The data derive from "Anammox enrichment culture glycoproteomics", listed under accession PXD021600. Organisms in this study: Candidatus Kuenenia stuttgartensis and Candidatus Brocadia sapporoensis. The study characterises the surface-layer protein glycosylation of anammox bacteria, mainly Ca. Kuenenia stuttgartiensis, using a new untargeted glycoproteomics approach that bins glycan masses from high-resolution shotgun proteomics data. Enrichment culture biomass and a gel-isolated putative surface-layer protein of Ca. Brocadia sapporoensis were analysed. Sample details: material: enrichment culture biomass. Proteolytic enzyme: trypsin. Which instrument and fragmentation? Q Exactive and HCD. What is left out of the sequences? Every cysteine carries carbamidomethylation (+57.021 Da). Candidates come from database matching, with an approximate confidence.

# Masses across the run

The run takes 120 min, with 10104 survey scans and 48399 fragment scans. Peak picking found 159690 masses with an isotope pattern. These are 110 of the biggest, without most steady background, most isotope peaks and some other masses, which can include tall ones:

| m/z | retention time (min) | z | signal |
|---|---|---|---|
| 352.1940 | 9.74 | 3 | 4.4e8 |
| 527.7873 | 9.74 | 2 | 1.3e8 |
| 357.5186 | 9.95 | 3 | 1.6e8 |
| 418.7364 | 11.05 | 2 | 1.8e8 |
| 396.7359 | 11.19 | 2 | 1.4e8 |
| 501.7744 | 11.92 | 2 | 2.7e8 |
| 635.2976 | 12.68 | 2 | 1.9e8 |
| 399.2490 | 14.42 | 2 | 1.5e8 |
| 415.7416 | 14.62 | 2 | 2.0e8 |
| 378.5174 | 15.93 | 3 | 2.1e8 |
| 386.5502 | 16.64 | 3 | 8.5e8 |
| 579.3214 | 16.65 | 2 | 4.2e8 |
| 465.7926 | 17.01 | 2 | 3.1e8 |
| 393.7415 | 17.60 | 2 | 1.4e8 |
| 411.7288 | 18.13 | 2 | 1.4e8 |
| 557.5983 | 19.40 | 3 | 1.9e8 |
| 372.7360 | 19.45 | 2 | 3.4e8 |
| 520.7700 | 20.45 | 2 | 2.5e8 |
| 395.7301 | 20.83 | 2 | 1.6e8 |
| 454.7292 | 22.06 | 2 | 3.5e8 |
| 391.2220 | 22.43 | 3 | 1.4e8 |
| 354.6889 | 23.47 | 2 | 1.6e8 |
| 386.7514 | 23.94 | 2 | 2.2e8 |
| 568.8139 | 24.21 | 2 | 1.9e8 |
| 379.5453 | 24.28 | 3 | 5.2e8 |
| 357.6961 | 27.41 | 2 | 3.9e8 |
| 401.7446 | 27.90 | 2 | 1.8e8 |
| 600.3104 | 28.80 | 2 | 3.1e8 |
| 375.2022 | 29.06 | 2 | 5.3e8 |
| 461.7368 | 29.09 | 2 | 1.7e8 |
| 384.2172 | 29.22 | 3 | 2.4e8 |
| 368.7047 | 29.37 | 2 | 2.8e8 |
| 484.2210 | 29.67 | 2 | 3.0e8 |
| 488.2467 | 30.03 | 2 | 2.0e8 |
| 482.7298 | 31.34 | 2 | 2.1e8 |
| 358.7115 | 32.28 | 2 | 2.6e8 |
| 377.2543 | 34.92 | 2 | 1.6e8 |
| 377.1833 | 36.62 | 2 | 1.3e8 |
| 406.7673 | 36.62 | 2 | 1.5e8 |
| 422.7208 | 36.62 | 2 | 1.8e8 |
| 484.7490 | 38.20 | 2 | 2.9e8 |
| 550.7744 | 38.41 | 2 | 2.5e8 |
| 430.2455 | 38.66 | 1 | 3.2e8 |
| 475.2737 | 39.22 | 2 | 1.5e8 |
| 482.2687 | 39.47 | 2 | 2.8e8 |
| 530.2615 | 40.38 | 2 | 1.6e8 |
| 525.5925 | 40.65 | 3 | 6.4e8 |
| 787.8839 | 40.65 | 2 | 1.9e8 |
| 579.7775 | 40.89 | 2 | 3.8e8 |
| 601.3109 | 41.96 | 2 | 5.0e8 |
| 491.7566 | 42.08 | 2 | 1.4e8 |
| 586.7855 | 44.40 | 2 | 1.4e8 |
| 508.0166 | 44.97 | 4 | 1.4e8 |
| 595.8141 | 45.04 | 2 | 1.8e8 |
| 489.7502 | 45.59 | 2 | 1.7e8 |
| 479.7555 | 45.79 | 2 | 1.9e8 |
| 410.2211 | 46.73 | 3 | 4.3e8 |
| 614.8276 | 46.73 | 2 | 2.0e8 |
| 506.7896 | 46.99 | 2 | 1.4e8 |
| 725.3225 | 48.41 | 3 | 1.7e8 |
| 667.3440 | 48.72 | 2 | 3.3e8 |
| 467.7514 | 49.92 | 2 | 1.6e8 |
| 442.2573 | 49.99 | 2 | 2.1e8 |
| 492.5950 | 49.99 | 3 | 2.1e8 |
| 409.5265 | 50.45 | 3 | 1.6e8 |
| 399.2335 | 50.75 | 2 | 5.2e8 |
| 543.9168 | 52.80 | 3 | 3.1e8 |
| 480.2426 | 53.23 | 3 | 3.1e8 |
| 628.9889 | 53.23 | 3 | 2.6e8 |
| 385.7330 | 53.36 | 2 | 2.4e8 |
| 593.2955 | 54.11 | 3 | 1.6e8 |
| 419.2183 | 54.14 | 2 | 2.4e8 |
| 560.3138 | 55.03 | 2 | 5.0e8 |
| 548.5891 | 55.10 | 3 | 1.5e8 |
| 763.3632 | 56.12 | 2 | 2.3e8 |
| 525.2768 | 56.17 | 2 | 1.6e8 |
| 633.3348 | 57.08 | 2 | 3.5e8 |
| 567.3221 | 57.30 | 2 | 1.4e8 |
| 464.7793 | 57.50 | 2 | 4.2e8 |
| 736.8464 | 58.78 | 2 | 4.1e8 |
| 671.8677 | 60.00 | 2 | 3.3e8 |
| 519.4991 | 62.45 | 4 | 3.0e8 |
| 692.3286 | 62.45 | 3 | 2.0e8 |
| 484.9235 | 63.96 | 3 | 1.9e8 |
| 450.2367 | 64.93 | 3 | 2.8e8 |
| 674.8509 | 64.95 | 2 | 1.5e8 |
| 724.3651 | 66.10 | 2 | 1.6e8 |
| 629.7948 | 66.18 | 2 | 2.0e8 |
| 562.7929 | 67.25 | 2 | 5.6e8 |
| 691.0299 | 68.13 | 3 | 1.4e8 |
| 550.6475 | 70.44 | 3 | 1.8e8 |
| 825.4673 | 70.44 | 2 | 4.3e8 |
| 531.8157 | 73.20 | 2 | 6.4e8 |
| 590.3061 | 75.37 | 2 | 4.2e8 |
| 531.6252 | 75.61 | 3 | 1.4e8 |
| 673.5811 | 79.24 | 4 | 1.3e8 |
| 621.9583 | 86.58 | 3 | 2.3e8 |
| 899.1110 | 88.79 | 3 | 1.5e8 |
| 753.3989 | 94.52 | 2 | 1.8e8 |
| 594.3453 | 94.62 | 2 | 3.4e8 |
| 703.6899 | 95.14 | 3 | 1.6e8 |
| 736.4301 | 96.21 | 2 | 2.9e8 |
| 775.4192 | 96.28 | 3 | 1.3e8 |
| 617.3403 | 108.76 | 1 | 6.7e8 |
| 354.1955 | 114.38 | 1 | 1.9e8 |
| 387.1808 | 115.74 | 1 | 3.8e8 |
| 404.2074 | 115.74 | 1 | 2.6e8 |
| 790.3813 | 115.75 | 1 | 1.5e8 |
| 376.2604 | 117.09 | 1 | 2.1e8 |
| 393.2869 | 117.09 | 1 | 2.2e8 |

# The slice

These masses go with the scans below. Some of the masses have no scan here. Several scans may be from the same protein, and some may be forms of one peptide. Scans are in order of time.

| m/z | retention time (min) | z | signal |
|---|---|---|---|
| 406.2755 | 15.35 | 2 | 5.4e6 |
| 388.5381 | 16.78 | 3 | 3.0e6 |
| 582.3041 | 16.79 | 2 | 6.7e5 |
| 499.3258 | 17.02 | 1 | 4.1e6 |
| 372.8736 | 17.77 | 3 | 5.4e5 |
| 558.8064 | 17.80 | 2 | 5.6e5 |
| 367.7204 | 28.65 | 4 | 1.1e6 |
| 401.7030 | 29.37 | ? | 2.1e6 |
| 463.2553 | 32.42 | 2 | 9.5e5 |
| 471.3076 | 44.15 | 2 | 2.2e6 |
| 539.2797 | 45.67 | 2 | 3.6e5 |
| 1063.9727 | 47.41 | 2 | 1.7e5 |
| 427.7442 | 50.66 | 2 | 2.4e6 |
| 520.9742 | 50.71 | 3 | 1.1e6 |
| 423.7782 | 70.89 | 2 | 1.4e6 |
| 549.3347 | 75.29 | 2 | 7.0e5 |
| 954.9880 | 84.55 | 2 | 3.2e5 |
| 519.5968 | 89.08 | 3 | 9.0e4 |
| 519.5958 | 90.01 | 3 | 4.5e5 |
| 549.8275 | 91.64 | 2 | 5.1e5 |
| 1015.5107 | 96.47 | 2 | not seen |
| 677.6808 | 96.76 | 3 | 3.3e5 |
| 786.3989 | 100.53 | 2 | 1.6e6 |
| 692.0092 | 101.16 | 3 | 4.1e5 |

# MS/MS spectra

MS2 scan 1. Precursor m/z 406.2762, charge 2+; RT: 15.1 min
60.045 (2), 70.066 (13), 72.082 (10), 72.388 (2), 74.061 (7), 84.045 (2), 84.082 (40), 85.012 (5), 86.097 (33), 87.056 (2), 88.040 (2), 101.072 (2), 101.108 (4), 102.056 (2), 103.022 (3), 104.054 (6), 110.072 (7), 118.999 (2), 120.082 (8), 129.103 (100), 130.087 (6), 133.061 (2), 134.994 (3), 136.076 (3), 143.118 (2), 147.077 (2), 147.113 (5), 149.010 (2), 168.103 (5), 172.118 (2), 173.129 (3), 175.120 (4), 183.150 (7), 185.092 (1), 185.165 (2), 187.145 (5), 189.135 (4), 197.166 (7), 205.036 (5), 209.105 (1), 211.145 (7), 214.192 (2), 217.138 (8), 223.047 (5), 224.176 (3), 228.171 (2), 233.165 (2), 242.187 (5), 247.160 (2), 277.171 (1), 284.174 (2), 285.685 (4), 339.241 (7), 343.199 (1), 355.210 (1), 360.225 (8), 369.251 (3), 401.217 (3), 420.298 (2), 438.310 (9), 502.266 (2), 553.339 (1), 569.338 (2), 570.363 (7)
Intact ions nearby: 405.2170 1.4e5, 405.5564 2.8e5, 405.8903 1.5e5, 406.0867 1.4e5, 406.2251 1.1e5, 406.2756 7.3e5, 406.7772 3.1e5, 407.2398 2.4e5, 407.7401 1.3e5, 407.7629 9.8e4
Proposed sequence: KIPIKVN
Probability correct: 70%
Other possibilities: none of these [30%]
Peak labels: 70.066 imm(P), 72.082 imm(V), 84.082 imm(K-NH3), 86.097 imm(L/I), 87.056 imm(N), 101.108 a1, 133.061 y1, 214.192 a2, 224.176 b2-H2O, 242.187 b2, 277.171 y5-NH3(2+), 285.685 y5(2+), 339.241 b3, 343.199 y3-NH3, 360.225 y3, 438.310 internal PIKV, 553.339 y5-NH3, 570.363 y5

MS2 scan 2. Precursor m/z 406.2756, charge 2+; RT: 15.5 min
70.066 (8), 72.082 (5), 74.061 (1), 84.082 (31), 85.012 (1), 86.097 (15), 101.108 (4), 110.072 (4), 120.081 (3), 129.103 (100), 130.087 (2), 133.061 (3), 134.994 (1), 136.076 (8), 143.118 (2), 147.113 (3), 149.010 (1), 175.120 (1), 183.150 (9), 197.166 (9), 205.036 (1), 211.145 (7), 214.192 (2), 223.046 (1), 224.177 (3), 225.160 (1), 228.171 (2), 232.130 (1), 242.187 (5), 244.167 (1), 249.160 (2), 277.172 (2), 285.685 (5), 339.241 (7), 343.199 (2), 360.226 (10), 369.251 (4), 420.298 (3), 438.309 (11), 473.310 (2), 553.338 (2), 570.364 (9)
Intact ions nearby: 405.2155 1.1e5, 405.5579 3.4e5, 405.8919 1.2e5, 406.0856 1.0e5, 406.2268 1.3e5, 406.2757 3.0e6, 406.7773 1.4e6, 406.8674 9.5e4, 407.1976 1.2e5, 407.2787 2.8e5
Proposed sequence: KIPIKVN
Probability correct: 99%
Peak labels: 70.066 imm(P), 72.082 imm(V), 84.082 imm(K-NH3), 86.097 imm(L/I), 101.108 a1, 133.061 y1, 214.192 a2, 224.177 b2-H2O, 225.160 b2-NH3, 232.130 y2, 242.187 b2, 277.172 y5-NH3(2+), 285.685 y5(2+), 339.241 b3, 343.199 y3-NH3, 360.226 y3, 438.309 internal PIKV, 473.310 y4, 553.338 y5-NH3, 570.364 y5

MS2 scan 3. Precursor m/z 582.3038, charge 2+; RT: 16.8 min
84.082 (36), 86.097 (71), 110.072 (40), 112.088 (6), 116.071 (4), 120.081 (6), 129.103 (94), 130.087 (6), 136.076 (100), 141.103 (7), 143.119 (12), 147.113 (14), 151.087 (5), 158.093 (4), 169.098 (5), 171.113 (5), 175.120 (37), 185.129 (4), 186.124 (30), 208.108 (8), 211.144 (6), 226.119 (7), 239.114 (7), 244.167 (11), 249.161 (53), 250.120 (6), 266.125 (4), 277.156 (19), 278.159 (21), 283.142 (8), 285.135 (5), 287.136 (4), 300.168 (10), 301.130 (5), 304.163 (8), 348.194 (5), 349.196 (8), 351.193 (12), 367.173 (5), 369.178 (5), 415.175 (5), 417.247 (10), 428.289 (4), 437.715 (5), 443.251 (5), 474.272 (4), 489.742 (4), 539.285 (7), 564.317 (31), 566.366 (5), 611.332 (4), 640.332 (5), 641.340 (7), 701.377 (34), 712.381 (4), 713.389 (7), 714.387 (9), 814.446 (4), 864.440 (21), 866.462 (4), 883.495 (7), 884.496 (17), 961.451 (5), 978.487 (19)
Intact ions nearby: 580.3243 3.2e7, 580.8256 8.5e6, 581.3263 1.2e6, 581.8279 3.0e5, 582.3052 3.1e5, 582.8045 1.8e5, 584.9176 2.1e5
Proposed sequence: GKNYHFIER
Probability correct: 99%
Peak labels: 84.082 imm(K-NH3), 86.097 imm(L/I), 110.072 imm(H), 112.088 imm(R-NH3), 120.081 imm(F), 136.076 imm(Y), 158.093 y1-NH3, 169.098 b2-NH3, 175.120 y1, 186.124 b2, 283.142 b3-NH3, 285.135 internal HF, 287.136 y2-NH3, 300.168 b3, 301.130 internal YH, 304.163 y2, 351.193 y5(2+), 415.175 internal NYH, 417.247 y3, 489.742 y7(2+), 564.317 y4, 701.377 y5, 864.440 y6, 961.451 y7-NH3, 978.487 y7

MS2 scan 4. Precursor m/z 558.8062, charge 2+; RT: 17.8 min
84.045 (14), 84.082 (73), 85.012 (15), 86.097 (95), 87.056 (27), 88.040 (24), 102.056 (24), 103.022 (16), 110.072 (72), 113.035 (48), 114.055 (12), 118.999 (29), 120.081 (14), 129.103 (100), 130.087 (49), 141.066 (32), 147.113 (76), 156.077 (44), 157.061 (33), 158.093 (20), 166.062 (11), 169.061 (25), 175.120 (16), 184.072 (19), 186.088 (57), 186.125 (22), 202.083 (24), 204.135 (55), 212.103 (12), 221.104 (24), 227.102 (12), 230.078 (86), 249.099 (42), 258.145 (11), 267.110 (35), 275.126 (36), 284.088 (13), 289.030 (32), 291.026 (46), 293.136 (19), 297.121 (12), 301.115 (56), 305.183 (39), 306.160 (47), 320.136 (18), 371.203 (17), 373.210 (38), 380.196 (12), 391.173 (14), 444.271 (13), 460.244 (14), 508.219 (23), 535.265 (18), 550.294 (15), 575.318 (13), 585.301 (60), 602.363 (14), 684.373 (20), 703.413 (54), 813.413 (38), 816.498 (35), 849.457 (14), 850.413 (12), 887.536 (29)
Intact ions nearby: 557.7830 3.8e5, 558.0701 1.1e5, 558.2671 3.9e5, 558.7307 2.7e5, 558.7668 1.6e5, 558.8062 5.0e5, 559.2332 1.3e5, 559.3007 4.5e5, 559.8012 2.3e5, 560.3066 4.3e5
Proposed sequence: NDALTIRGEK
Probability correct: 99%
Peak labels: 84.045 imm(E-H2O), 84.082 imm(K-NH3), 86.097 imm(L/I), 87.056 a1, 88.040 imm(D), 102.056 imm(E), 129.103 y1-H2O, 130.087 y1-NH3, 147.113 y1, 202.083 a2, 230.078 b2, 258.145 y2-H2O, 284.088 b3-NH3, 301.115 b3, 444.271 y8(2+), 550.294 parent-NH3(2+), 602.363 y5, 703.413 y6, 816.498 y7, 887.536 y8

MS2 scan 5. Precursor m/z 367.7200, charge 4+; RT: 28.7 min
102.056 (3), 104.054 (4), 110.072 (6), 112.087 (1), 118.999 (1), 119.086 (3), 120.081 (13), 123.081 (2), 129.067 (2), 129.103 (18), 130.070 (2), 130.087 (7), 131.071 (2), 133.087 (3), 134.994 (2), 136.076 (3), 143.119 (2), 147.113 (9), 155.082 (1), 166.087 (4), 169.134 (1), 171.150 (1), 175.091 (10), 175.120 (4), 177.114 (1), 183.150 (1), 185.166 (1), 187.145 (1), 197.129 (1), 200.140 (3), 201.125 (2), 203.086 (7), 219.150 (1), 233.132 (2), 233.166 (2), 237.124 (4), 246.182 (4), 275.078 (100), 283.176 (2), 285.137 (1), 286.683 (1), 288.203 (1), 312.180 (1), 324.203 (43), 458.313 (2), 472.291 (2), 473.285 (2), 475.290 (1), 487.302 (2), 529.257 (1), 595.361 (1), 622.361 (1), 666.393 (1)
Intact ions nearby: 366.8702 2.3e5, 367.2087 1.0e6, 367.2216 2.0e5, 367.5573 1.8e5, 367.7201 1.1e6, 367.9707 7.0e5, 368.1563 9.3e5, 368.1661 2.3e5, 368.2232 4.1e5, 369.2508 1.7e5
Proposed sequence: unknown

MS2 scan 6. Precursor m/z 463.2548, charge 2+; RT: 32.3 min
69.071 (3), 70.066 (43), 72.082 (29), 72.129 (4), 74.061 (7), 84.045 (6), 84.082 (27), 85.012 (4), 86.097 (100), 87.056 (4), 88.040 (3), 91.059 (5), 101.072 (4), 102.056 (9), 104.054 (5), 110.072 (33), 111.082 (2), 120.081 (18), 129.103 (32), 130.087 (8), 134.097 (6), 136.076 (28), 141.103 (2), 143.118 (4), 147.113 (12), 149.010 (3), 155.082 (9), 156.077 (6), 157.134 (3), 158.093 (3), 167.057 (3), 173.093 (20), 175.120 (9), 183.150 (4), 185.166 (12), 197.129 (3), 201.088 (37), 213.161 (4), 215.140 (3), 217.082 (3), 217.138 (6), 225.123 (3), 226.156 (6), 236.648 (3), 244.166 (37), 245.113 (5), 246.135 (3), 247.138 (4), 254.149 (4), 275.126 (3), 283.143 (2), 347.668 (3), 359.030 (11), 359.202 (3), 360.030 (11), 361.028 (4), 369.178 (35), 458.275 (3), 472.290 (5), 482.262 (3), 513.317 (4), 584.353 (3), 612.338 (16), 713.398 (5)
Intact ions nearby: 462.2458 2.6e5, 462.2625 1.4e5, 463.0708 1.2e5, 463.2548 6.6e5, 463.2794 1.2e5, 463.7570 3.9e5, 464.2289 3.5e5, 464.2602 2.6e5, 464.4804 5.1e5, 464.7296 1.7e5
Proposed sequence: AEIPGVDPK
Probability correct: 95%
Peak labels: 70.066 imm(P), 72.082 imm(V), 84.045 imm(E-H2O), 84.082 imm(K-NH3), 86.097 imm(L/I), 88.040 imm(D), 102.056 imm(E), 129.103 y1-H2O, 130.087 y1-NH3, 147.113 y1, 155.082 internal PG, 173.093 a2, 201.088 b2, 226.156 y2-H2O, 244.166 y2, 254.149 internal PGV, 369.178 internal PGVD, 612.338 y6

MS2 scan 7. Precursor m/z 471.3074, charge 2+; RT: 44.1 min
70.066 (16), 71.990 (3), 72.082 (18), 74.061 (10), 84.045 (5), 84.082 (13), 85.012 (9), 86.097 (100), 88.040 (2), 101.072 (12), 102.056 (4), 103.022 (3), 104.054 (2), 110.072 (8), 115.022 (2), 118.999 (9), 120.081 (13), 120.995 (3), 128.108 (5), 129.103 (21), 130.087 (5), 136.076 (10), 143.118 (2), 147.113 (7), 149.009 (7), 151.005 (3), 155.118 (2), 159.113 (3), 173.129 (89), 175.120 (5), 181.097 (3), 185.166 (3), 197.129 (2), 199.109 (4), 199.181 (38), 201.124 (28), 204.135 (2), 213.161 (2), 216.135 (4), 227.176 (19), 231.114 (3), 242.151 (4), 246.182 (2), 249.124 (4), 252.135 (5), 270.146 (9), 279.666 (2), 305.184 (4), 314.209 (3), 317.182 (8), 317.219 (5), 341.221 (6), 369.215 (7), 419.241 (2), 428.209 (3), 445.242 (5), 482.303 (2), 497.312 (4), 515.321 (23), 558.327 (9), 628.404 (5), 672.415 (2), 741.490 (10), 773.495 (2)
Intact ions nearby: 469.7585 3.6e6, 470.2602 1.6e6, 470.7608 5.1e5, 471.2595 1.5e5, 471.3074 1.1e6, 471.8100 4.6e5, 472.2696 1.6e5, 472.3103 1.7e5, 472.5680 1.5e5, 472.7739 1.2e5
Proposed sequence: TVLLPTAVK
Probability correct: 99%
Peak labels: 70.066 imm(P), 72.082 imm(V), 74.061 a1, 84.082 imm(K-NH3), 86.097 imm(L/I), 129.103 y1-H2O, 130.087 y1-NH3, 147.113 y1, 173.129 a2, 181.097 internal PT-H2O, 185.166 internal VL-CO, 199.109 internal PT, 199.181 internal LL-CO, 201.124 b2, 213.161 internal VL, 227.176 internal LL, 246.182 y2, 252.135 internal PTA-H2O, 270.146 internal PTA, 314.209 b3, 317.219 y3, 369.215 internal PTAV, 497.312 y5-H2O, 515.321 y5, 628.404 y6, 741.490 y7

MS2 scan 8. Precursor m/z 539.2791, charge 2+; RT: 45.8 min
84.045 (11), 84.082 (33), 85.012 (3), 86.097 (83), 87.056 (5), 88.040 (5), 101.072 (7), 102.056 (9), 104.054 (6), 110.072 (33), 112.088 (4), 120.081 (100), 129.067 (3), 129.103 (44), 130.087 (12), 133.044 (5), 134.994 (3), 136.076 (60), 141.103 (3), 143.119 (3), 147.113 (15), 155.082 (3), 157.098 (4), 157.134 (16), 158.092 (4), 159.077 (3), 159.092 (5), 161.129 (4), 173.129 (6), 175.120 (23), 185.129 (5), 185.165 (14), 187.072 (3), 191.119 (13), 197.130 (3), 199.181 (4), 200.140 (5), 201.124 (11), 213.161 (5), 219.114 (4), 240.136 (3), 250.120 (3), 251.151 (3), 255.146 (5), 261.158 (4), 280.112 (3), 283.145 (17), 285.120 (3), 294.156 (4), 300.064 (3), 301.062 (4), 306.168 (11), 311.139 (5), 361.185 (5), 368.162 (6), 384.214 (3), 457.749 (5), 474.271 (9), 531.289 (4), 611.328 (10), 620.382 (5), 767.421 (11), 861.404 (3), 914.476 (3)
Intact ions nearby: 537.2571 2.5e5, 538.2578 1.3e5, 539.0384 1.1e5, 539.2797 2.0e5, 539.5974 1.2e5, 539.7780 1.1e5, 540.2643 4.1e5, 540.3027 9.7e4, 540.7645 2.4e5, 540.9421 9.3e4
Proposed sequence: YFGVHLADR
Probability correct: 99%
Peak labels: 86.097 imm(L/I), 88.040 imm(D), 110.072 imm(H), 112.088 imm(R-NH3), 120.081 imm(F), 129.103 internal GV-CO, 136.076 imm(Y), 157.098 internal GV, 157.134 internal LA-CO, 158.092 y1-NH3, 159.077 internal AD-CO, 175.120 y1, 185.129 internal LA, 187.072 internal AD, 251.151 internal HL, 283.145 a2, 294.156 internal GVH, 306.168 y5(2+), 311.139 b2, 361.185 y3, 368.162 b3, 384.214 y7(2+), 457.749 y8(2+), 474.271 y4, 611.328 y5, 767.421 y7

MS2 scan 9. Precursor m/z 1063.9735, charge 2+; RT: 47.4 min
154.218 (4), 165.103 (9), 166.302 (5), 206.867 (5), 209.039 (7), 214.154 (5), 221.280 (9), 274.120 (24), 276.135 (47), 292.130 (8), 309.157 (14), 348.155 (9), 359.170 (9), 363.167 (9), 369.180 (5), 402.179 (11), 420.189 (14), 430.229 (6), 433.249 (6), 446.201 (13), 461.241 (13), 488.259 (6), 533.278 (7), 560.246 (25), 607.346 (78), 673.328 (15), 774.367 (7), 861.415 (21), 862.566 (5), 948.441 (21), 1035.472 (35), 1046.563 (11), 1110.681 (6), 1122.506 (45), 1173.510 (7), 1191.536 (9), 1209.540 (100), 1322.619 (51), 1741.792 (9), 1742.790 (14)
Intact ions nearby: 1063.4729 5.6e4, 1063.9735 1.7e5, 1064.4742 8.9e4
Proposed sequence: GERQGSSAGSSSSYGQHGSGSR at M+1
Probability correct: 60%
Other possibilities: none of these [40%]
Peak labels: 446.201 y5-NH3, 948.441 y9, 1035.472 y10, 1122.506 y11, 1191.536 y12-H2O, 1209.540 y12

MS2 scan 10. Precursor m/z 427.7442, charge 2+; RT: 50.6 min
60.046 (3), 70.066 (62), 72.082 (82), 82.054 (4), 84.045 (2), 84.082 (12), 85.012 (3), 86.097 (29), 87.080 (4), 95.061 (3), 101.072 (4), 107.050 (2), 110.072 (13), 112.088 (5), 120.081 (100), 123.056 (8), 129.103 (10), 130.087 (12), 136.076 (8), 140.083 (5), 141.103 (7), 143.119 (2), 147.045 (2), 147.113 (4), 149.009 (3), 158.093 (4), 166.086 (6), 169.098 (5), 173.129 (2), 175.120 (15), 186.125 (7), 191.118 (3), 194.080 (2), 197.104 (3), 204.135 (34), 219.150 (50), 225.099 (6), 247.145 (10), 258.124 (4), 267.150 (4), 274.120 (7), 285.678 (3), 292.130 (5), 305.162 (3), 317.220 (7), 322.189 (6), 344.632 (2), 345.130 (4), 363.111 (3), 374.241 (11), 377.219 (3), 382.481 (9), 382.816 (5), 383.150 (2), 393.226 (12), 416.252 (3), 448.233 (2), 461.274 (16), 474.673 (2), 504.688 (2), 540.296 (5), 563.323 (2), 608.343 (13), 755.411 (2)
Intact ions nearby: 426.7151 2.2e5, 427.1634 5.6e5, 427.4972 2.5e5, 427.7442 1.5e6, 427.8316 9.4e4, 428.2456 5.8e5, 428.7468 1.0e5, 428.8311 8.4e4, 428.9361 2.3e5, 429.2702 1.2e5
Proposed sequence: VFFDKAK
Probability correct: 85%
Other possibilities: none of these [15%]
Peak labels: 72.082 imm(V), 84.082 imm(K-NH3), 120.081 imm(F), 129.103 y1-H2O, 130.087 y1-NH3, 147.113 y1, 219.150 a2, 247.145 b2, 461.274 y4, 608.343 y5, 755.411 y6

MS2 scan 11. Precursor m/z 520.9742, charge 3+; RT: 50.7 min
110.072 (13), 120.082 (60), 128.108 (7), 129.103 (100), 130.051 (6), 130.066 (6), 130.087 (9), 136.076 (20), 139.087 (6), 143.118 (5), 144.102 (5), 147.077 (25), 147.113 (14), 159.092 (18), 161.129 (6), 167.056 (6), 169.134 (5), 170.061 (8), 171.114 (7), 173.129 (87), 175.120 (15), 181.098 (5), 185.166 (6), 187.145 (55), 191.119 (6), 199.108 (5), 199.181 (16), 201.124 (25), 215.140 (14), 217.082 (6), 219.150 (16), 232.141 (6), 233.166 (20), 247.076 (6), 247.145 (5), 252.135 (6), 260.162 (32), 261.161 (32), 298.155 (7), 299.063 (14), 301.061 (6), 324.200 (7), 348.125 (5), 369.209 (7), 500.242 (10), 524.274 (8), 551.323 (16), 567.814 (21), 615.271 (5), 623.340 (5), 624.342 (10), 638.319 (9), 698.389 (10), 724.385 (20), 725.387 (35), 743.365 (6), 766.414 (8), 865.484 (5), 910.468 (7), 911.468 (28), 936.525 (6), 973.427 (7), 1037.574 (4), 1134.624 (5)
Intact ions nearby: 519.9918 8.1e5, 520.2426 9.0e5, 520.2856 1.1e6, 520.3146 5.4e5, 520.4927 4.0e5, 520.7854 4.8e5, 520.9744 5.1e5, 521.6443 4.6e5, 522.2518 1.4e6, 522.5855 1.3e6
Against scan 7, the neutral mass is about 619.30 Da heavier. The peaks in common include that scan's b2 and y1. Shifted by that mass: scan 7's y2 to 865.484 (y7 here), y3 to 936.525 (y8 here), y5 to 1134.624 (y10 here).
Proposed sequence: TVLLPTAVKYEQAK
Probability correct: 99%
Peak labels: 129.103 y1-H2O, 130.087 y1-NH3, 136.076 imm(Y), 147.113 y1, 173.129 a2, 201.124 b2, 567.814 y10(2+), 638.319 y5, 766.414 y6, 865.484 y7, 936.525 y8, 1037.574 y9, 1134.624 y10

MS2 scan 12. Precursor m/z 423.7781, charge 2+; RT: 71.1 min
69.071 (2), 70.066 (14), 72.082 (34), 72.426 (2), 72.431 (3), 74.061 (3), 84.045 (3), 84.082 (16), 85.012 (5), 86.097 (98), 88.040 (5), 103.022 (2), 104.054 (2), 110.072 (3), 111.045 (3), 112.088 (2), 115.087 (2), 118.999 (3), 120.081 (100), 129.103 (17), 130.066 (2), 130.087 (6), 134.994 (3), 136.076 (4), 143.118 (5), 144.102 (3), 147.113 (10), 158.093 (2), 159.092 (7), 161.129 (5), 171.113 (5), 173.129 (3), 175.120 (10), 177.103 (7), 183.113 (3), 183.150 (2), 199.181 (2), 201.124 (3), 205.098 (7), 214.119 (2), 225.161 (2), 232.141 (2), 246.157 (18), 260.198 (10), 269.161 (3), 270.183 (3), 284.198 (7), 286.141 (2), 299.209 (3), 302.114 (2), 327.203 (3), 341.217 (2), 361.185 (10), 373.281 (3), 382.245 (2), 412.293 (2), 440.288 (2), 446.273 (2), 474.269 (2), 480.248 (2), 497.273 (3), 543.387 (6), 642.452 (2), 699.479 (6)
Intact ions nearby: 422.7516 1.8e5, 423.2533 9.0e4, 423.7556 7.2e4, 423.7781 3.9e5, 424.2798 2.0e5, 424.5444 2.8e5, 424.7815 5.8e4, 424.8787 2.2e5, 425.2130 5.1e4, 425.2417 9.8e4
Proposed sequence: FGVGLLLK
Probability correct: 99%
Peak labels: 72.082 imm(V), 84.082 imm(K-NH3), 86.097 imm(L/I), 120.081 imm(F), 129.103 y1-H2O, 130.087 y1-NH3, 143.118 internal GL-CO, 147.113 y1, 171.113 internal GL, 177.103 a2, 205.098 b2, 214.119 internal GVG, 260.198 y2, 270.183 internal VGL, 284.198 internal GLL, 327.203 internal GVGL, 361.185 b4, 373.281 y3, 474.269 b5, 543.387 y5, 642.452 y6, 699.479 y7

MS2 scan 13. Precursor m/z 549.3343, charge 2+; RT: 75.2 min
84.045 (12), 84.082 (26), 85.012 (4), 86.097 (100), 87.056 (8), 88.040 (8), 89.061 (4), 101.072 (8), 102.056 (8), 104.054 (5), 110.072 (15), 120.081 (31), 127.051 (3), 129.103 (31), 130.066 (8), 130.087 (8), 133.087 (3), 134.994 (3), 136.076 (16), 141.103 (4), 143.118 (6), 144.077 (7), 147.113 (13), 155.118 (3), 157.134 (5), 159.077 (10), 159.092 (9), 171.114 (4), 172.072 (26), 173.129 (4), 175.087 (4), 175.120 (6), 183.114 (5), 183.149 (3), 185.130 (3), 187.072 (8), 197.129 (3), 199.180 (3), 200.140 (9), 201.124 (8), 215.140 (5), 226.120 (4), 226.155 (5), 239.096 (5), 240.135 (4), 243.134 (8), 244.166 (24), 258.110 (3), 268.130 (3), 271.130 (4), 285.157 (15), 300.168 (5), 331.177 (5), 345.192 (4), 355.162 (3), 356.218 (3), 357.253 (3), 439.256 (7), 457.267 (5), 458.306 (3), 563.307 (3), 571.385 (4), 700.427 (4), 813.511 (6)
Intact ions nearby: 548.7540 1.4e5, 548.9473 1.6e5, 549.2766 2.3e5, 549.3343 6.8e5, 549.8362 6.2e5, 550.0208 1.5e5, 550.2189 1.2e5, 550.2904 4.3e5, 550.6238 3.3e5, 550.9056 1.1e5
Proposed sequence: NGILEITLPK
Probability correct: 99%
Peak labels: 84.045 imm(E-H2O), 84.082 imm(K-NH3), 86.097 imm(L/I), 87.056 a1, 102.056 imm(E), 129.103 y1-H2O, 130.087 y1-NH3, 144.077 a2, 147.113 y1, 172.072 b2, 226.155 y2-H2O, 244.166 y2, 268.130 b3-NH3, 285.157 b3, 356.218 internal ILE, 357.253 y3, 457.267 internal LEIT, 571.385 y5, 700.427 y6, 813.511 y7

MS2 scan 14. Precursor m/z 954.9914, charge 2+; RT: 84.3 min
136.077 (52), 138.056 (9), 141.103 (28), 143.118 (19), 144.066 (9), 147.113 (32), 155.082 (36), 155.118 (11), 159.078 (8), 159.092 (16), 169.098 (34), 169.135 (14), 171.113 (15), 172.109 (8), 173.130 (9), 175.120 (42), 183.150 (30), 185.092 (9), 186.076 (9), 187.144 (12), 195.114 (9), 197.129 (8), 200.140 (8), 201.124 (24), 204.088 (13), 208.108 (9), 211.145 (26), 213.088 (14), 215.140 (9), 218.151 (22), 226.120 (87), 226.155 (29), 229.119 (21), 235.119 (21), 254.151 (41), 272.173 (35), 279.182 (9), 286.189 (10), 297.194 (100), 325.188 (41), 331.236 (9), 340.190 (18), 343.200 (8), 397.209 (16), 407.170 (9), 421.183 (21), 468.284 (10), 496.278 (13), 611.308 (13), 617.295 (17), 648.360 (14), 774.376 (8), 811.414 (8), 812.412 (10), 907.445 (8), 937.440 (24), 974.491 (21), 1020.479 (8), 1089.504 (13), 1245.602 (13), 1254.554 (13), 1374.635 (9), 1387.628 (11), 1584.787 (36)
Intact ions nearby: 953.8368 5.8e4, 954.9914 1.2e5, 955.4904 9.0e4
Proposed sequence: APGVPLEGVDYYTTDIAK
Probability correct: 99%
Peak labels: 136.077 imm(Y), 141.103 a2, 147.113 y1, 169.098 b2, 200.140 y2-H2O, 201.124 y2-NH3, 208.108 b3-H2O, 218.151 y2, 226.120 b3, 254.151 internal PGV, 297.194 a4, 325.188 b4, 331.236 y3, 340.190 internal PLE, 397.209 internal PLEG, 496.278 internal PLEGV, 611.308 internal PLEGVD, 648.360 y6, 811.414 y7, 974.491 y8, 1089.504 y9, 1245.602 y11, 1374.635 y12, 1584.787 y14

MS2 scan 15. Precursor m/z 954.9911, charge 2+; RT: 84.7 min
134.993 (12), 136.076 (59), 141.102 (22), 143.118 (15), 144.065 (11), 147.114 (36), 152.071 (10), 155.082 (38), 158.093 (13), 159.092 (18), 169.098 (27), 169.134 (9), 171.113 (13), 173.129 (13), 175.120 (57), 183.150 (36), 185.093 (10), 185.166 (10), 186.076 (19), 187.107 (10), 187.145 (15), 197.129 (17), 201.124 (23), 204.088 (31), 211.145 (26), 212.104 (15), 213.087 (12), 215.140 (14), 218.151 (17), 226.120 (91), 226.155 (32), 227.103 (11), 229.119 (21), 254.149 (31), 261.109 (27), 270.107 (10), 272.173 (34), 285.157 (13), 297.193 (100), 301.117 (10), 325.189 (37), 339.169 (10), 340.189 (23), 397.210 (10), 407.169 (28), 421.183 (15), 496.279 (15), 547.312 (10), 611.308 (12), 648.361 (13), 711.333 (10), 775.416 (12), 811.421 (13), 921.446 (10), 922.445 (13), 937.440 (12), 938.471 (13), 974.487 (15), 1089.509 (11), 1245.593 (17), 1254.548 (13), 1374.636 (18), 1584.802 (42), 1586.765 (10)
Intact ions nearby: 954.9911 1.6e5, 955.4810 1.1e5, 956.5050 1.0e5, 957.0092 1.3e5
The same precursor as scan 14 and at about the same time. The peaks in common include scan 14's y2, y6, y7, y8, y9, y11, y12 and y14.
Proposed sequence: APGVPLEGVDYYTTDIAK
Probability correct: 99%
Peak labels: 136.076 imm(Y), 141.102 a2, 147.114 y1, 169.098 b2, 201.124 y2-NH3, 218.151 y2, 226.120 b3, 254.149 internal PGV, 297.193 a4, 325.189 b4, 340.189 internal PLE, 397.210 internal PLEG, 496.279 internal PLEGV, 547.312 y5, 611.308 internal PLEGVD, 648.361 y6, 811.421 y7, 974.487 y8, 1089.509 y9, 1245.593 y11, 1374.636 y12, 1584.802 y14

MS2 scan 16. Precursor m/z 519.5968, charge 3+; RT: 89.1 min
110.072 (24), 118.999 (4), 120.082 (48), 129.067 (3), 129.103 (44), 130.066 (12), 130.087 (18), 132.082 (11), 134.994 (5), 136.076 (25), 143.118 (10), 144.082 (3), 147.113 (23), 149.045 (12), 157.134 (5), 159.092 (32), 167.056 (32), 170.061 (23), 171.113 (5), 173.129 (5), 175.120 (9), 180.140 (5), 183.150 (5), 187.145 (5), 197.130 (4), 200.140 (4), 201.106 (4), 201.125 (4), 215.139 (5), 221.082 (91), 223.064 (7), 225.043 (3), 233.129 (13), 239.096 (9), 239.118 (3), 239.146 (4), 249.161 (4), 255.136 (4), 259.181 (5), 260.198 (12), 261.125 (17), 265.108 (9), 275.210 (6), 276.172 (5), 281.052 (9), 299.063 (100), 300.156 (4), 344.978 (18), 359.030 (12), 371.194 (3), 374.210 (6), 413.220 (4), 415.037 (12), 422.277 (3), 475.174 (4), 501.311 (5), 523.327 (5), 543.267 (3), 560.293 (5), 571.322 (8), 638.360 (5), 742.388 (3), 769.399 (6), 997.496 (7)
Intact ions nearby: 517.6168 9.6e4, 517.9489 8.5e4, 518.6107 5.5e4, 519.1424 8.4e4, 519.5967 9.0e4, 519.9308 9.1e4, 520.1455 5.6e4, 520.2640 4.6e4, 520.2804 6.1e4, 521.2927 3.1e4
Proposed sequence: WPYLPMMDTFKK
Probability correct: 99%
Peak labels: 120.082 imm(F), 129.103 y1-H2O, 130.087 y1-NH3, 136.076 imm(Y), 147.113 y1, 159.092 imm(W), 275.210 y2, 374.210 internal PYL, 422.277 y3, 475.174 internal PMMD, 523.327 y4, 560.293 b4, 638.360 y5, 769.399 y6, 997.496 y8

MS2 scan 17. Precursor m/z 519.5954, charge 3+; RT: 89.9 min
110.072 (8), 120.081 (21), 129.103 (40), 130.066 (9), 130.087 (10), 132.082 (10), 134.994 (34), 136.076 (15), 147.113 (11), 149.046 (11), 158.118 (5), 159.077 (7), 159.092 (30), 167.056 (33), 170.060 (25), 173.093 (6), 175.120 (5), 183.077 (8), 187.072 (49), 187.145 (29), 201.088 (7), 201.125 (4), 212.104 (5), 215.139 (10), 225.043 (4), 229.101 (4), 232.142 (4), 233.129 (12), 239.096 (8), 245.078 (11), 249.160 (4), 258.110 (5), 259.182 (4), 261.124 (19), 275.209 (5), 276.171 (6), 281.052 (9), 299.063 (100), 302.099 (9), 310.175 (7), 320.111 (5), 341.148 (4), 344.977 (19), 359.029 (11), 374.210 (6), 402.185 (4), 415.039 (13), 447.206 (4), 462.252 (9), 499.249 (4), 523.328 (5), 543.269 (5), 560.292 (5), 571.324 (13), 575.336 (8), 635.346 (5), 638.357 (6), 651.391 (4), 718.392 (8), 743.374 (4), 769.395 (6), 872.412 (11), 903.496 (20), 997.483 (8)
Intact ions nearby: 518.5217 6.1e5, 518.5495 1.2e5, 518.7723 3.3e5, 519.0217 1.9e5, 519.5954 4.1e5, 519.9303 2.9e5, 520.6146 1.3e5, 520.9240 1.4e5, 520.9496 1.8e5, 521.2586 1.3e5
Same precursor as scan 16. Shared peaks include scan 16's b4, y1, y2, y4, y5, y6 and y8.
Proposed sequence: WPYLPMMDTFKK
Probability correct: 99%
Peak labels: 120.081 imm(F), 129.103 y1-H2O, 130.087 y1-NH3, 136.076 imm(Y), 147.113 y1, 159.092 imm(W), 275.209 y2, 447.206 b3, 499.249 y8(2+), 523.328 y4, 560.292 b4, 638.357 y5, 769.395 y6, 997.483 y8

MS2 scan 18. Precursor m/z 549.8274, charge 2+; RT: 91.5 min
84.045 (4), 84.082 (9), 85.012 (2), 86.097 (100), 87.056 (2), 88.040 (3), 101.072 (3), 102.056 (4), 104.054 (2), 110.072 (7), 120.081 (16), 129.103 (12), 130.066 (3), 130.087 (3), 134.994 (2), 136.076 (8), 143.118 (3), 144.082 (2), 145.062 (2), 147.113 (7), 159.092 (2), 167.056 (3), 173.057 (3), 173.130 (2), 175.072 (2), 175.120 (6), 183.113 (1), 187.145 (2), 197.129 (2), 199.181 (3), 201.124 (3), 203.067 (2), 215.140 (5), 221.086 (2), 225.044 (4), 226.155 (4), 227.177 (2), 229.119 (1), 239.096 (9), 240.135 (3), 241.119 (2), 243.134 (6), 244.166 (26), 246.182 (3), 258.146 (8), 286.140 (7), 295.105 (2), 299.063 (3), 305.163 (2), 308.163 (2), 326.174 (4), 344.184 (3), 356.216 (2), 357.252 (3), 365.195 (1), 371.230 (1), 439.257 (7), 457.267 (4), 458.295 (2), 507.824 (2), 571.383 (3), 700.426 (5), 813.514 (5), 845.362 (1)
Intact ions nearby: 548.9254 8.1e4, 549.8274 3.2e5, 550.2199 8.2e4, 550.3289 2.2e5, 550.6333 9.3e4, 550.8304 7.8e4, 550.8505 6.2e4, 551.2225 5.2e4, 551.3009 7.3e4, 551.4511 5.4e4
Compared with scan 13, this peptide measures about 0.99 Da heavier. Shared peaks include scan 13's y1, y2, y3, y5, y6 and y7. Moved by the same mass: scan 13's b2 to 173.057, b3 to 286.140.
Proposed sequence: N[+0.9840]GILEITLPK
Probability correct: 98%
Peak labels: 84.045 imm(E-H2O), 84.082 imm(K-NH3), 86.097 imm(L/I), 88.040 a1, 102.056 imm(E), 129.103 y1-H2O, 130.087 y1-NH3, 145.062 a2, 147.113 y1, 173.057 b2, 187.145 internal IT-CO, 197.129 internal IT-H2O, 199.181 internal IL-CO, 215.140 internal IT, 226.155 y2-H2O, 227.177 internal IL, 243.134 internal LE, 244.166 y2, 258.146 a3, 286.140 b3, 326.174 internal EIT-H2O, 344.184 internal EIT, 357.252 y3, 457.267 internal LEIT, 458.295 y4, 571.383 y5, 700.426 y6, 813.514 y7

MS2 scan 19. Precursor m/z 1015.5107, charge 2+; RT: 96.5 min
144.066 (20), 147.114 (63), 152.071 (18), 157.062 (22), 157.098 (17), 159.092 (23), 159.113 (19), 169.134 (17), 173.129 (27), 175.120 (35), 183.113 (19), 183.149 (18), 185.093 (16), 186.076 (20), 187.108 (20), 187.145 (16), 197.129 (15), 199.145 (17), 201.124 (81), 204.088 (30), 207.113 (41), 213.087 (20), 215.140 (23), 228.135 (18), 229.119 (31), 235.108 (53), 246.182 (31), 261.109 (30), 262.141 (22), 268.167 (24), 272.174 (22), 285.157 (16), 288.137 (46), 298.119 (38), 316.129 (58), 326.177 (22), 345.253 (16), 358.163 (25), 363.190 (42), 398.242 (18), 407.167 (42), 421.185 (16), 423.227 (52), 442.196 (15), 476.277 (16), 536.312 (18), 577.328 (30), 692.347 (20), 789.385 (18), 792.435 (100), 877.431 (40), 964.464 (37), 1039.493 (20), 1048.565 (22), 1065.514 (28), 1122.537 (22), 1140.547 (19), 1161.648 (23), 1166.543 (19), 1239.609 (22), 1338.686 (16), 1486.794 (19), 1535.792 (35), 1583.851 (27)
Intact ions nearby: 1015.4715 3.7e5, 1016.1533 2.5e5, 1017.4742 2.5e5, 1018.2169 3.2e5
Proposed sequence: EWMPPLDISETGETVVVK
Probability correct: 90%
Peak labels: 147.114 y1, 159.092 imm(W), 246.182 y2, 288.137 a2, 298.119 b2-H2O, 316.129 b2, 345.253 y3, 423.227 internal PPLD, 536.312 internal PPLDI, 792.435 y15(2+), 964.464 b8-H2O, 1048.565 y10, 1161.648 y11, 1486.794 y14, 1583.851 y15

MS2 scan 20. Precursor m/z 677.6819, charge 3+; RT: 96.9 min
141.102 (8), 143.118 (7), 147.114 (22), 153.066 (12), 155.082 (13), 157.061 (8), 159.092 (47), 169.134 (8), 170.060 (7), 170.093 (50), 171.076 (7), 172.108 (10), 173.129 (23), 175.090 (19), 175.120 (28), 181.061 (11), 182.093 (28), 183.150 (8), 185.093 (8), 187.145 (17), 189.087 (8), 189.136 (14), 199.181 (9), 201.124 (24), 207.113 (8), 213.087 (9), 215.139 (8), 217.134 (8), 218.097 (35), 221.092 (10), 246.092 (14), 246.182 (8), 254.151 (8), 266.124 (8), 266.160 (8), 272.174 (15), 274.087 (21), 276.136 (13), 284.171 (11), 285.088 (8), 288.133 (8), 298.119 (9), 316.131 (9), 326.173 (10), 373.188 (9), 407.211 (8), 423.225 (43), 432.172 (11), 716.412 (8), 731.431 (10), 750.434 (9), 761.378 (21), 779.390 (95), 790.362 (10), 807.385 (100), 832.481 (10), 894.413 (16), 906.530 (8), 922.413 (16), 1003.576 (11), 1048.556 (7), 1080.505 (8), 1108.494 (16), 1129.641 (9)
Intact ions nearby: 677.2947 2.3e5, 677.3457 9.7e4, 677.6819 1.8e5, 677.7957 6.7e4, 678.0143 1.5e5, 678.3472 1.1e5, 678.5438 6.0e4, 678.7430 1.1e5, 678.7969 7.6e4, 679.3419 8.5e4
Proposed sequence: EWMPPLDISETGETVVVK at M+1
Probability correct: 85%
Other possibilities: none of these [15%]
Peak labels: 147.114 y1, 159.092 imm(W), 173.129 y3(2+), 246.182 y2, 288.133 a2, 298.119 b2-H2O, 316.131 b2, 731.431 y7, 832.481 y8, 1048.556 y10

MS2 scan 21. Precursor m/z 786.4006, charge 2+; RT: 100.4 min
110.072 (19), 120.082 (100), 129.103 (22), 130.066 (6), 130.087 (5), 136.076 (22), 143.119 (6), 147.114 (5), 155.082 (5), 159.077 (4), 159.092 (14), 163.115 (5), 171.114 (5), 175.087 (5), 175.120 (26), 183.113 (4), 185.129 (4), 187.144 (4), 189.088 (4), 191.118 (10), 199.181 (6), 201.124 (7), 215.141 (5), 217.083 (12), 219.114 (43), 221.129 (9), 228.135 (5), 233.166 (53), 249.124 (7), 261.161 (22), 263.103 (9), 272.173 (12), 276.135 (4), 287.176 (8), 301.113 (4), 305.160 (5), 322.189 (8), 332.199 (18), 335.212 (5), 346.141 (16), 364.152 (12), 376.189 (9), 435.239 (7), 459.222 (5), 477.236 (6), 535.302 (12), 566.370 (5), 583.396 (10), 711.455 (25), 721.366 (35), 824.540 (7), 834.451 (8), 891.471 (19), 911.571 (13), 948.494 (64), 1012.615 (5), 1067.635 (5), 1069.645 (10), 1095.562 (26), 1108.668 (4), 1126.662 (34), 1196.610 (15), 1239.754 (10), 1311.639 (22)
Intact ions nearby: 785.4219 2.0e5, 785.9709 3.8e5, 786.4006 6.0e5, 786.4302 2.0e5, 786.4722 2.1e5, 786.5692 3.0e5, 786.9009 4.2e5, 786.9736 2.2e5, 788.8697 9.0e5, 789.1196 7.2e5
Proposed sequence: LFDTFGGIGENVFR
Probability correct: 99%
Peak labels: 120.082 imm(F), 143.119 internal GI-CO, 171.114 internal GI, 175.120 y1, 189.088 internal DT-CO, 217.083 internal DT, 221.129 internal TF-CO, 228.135 internal GGI, 233.166 a2, 249.124 internal TF, 261.161 b2, 263.103 internal FD, 301.113 internal GEN, 305.160 y2-NH3, 322.189 y2, 346.141 internal FDT-H2O, 364.152 internal FDT, 376.189 b3, 459.222 b4-H2O, 477.236 b4, 535.302 y4, 721.366 y6, 834.451 y7, 891.471 y8, 948.494 y9, 1095.562 y10, 1196.610 y11, 1311.639 y12

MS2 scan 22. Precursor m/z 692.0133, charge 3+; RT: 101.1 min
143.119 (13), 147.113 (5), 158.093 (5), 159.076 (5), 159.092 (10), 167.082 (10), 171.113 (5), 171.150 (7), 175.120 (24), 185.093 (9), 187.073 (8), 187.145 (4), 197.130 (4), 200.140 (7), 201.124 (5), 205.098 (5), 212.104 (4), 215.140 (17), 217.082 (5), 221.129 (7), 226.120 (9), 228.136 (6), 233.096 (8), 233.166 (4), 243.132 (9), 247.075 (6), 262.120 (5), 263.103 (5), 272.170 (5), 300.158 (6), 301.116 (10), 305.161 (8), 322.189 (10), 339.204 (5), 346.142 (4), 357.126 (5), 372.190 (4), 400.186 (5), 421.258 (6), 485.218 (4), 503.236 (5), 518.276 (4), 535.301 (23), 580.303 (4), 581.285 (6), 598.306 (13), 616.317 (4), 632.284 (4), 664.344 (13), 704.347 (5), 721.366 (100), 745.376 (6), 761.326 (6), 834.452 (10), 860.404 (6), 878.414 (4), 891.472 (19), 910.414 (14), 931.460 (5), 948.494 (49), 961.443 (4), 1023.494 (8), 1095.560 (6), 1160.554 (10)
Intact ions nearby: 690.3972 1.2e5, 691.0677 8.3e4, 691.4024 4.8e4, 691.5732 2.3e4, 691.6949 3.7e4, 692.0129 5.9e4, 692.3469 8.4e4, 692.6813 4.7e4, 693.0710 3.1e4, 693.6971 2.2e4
Relative to scan 21, the neutral mass is about 502.23 Da heavier. Shared peaks include scan 21's y1, y2, y4, y6, y7, y8, y9 and y10. Shifted by that mass: that scan's b3 to 878.414 (b7 here).
Proposed sequence: EMNKLFDTFGGIGENVFR
Probability correct: 99%
Peak labels: 143.119 internal GI-CO, 158.093 y1-NH3, 159.076 internal GE-CO, 171.113 internal GI, 175.120 y1, 187.073 internal GE, 205.098 internal FG, 217.082 internal DT, 228.136 internal GGI, 233.096 a2, 262.120 internal FGG, 263.103 internal FD, 300.158 internal IGE, 301.116 internal GEN, 305.161 y2-NH3, 322.189 y2, 357.126 b3-H2O, 400.186 internal GENV, 421.258 y3, 485.218 b4-H2O, 518.276 y4-NH3, 535.301 y4, 598.306 b5-H2O, 616.317 b5, 664.344 y5, 721.366 y6, 745.376 b6-H2O, 834.452 y7, 860.404 b7-H2O, 878.414 b7, 891.472 y8, 931.460 y9-NH3, 948.494 y9, 961.443 b8-H2O, 1095.560 y10

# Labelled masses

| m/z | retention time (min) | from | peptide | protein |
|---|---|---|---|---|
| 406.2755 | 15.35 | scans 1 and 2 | KIPIKVN | hsp |
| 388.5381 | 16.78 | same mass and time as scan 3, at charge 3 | GKNYHFIER | hsp |
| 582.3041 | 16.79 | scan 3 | GKNYHFIER | hsp |
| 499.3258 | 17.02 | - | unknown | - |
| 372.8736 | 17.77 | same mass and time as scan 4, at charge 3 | NDALTIRGEK | hsp |
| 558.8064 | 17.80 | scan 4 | NDALTIRGEK | hsp |
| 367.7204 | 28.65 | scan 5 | unknown | - |
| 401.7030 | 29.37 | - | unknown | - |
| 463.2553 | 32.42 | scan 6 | AEIPGVDPK | hsp |
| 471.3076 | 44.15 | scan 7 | TVLLPTAVK | hsp |
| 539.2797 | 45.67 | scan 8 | YFGVHLADR | fabG |
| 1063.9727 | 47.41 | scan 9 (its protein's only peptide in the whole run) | GERQGSSAGSSSSYGQHGSGSR at M+1 (uncertain) | HRNR of Homo sapiens, a contaminant, if the peptide is right (rests on one peptide) |
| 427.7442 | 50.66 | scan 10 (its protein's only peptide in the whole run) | VFFDKAK | purM (rests on one peptide) |
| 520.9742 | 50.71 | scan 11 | TVLLPTAVKYEQAK | hsp |
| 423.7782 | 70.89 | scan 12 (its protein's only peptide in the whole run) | FGVGLLLK | Chemotaxis phosphatase CheX-like domain-containing protein (Q1PXM4) (rests on one peptide) |
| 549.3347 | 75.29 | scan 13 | NGILEITLPK | hsp |
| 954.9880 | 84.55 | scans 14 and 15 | APGVPLEGVDYYTTDIAK | fabG |
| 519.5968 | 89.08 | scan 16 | WPYLPMMDTFKK | hsp |
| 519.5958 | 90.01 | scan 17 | WPYLPMMDTFKK | hsp |
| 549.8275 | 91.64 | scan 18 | N[+0.9840]GILEITLPK | hsp |
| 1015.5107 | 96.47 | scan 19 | EWMPPLDISETGETVVVK | hsp |
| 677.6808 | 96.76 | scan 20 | EWMPPLDISETGETVVVK at M+1 | hsp |
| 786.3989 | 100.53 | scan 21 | LFDTFGGIGENVFR | hsp |
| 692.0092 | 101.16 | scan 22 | EMNKLFDTFGGIGENVFR | hsp |

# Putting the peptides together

- Scans 2, 3, 4, 6, 7, 11, 13, 16, 17, 18, 19, 20, 21 and 22: 11 peptides of Small heat shock protein-like protein (hsp, Q1PXG9, Kuenenia stuttgartiensis). These scans cover residues 8-64, 72-81, 89-97, 105-118, 123-132 and 140-146 of its 146 residues. Scan 1 may belong here too.
- Scans 8, 14 and 15: 2 peptides of Similar to 3-oxoacyl-[acyl-carrier protein] reductase (fabG, Q1PVW0, Kuenenia stuttgartiensis). These scans cover residues 48-65 and 179-187 of its 258 residues.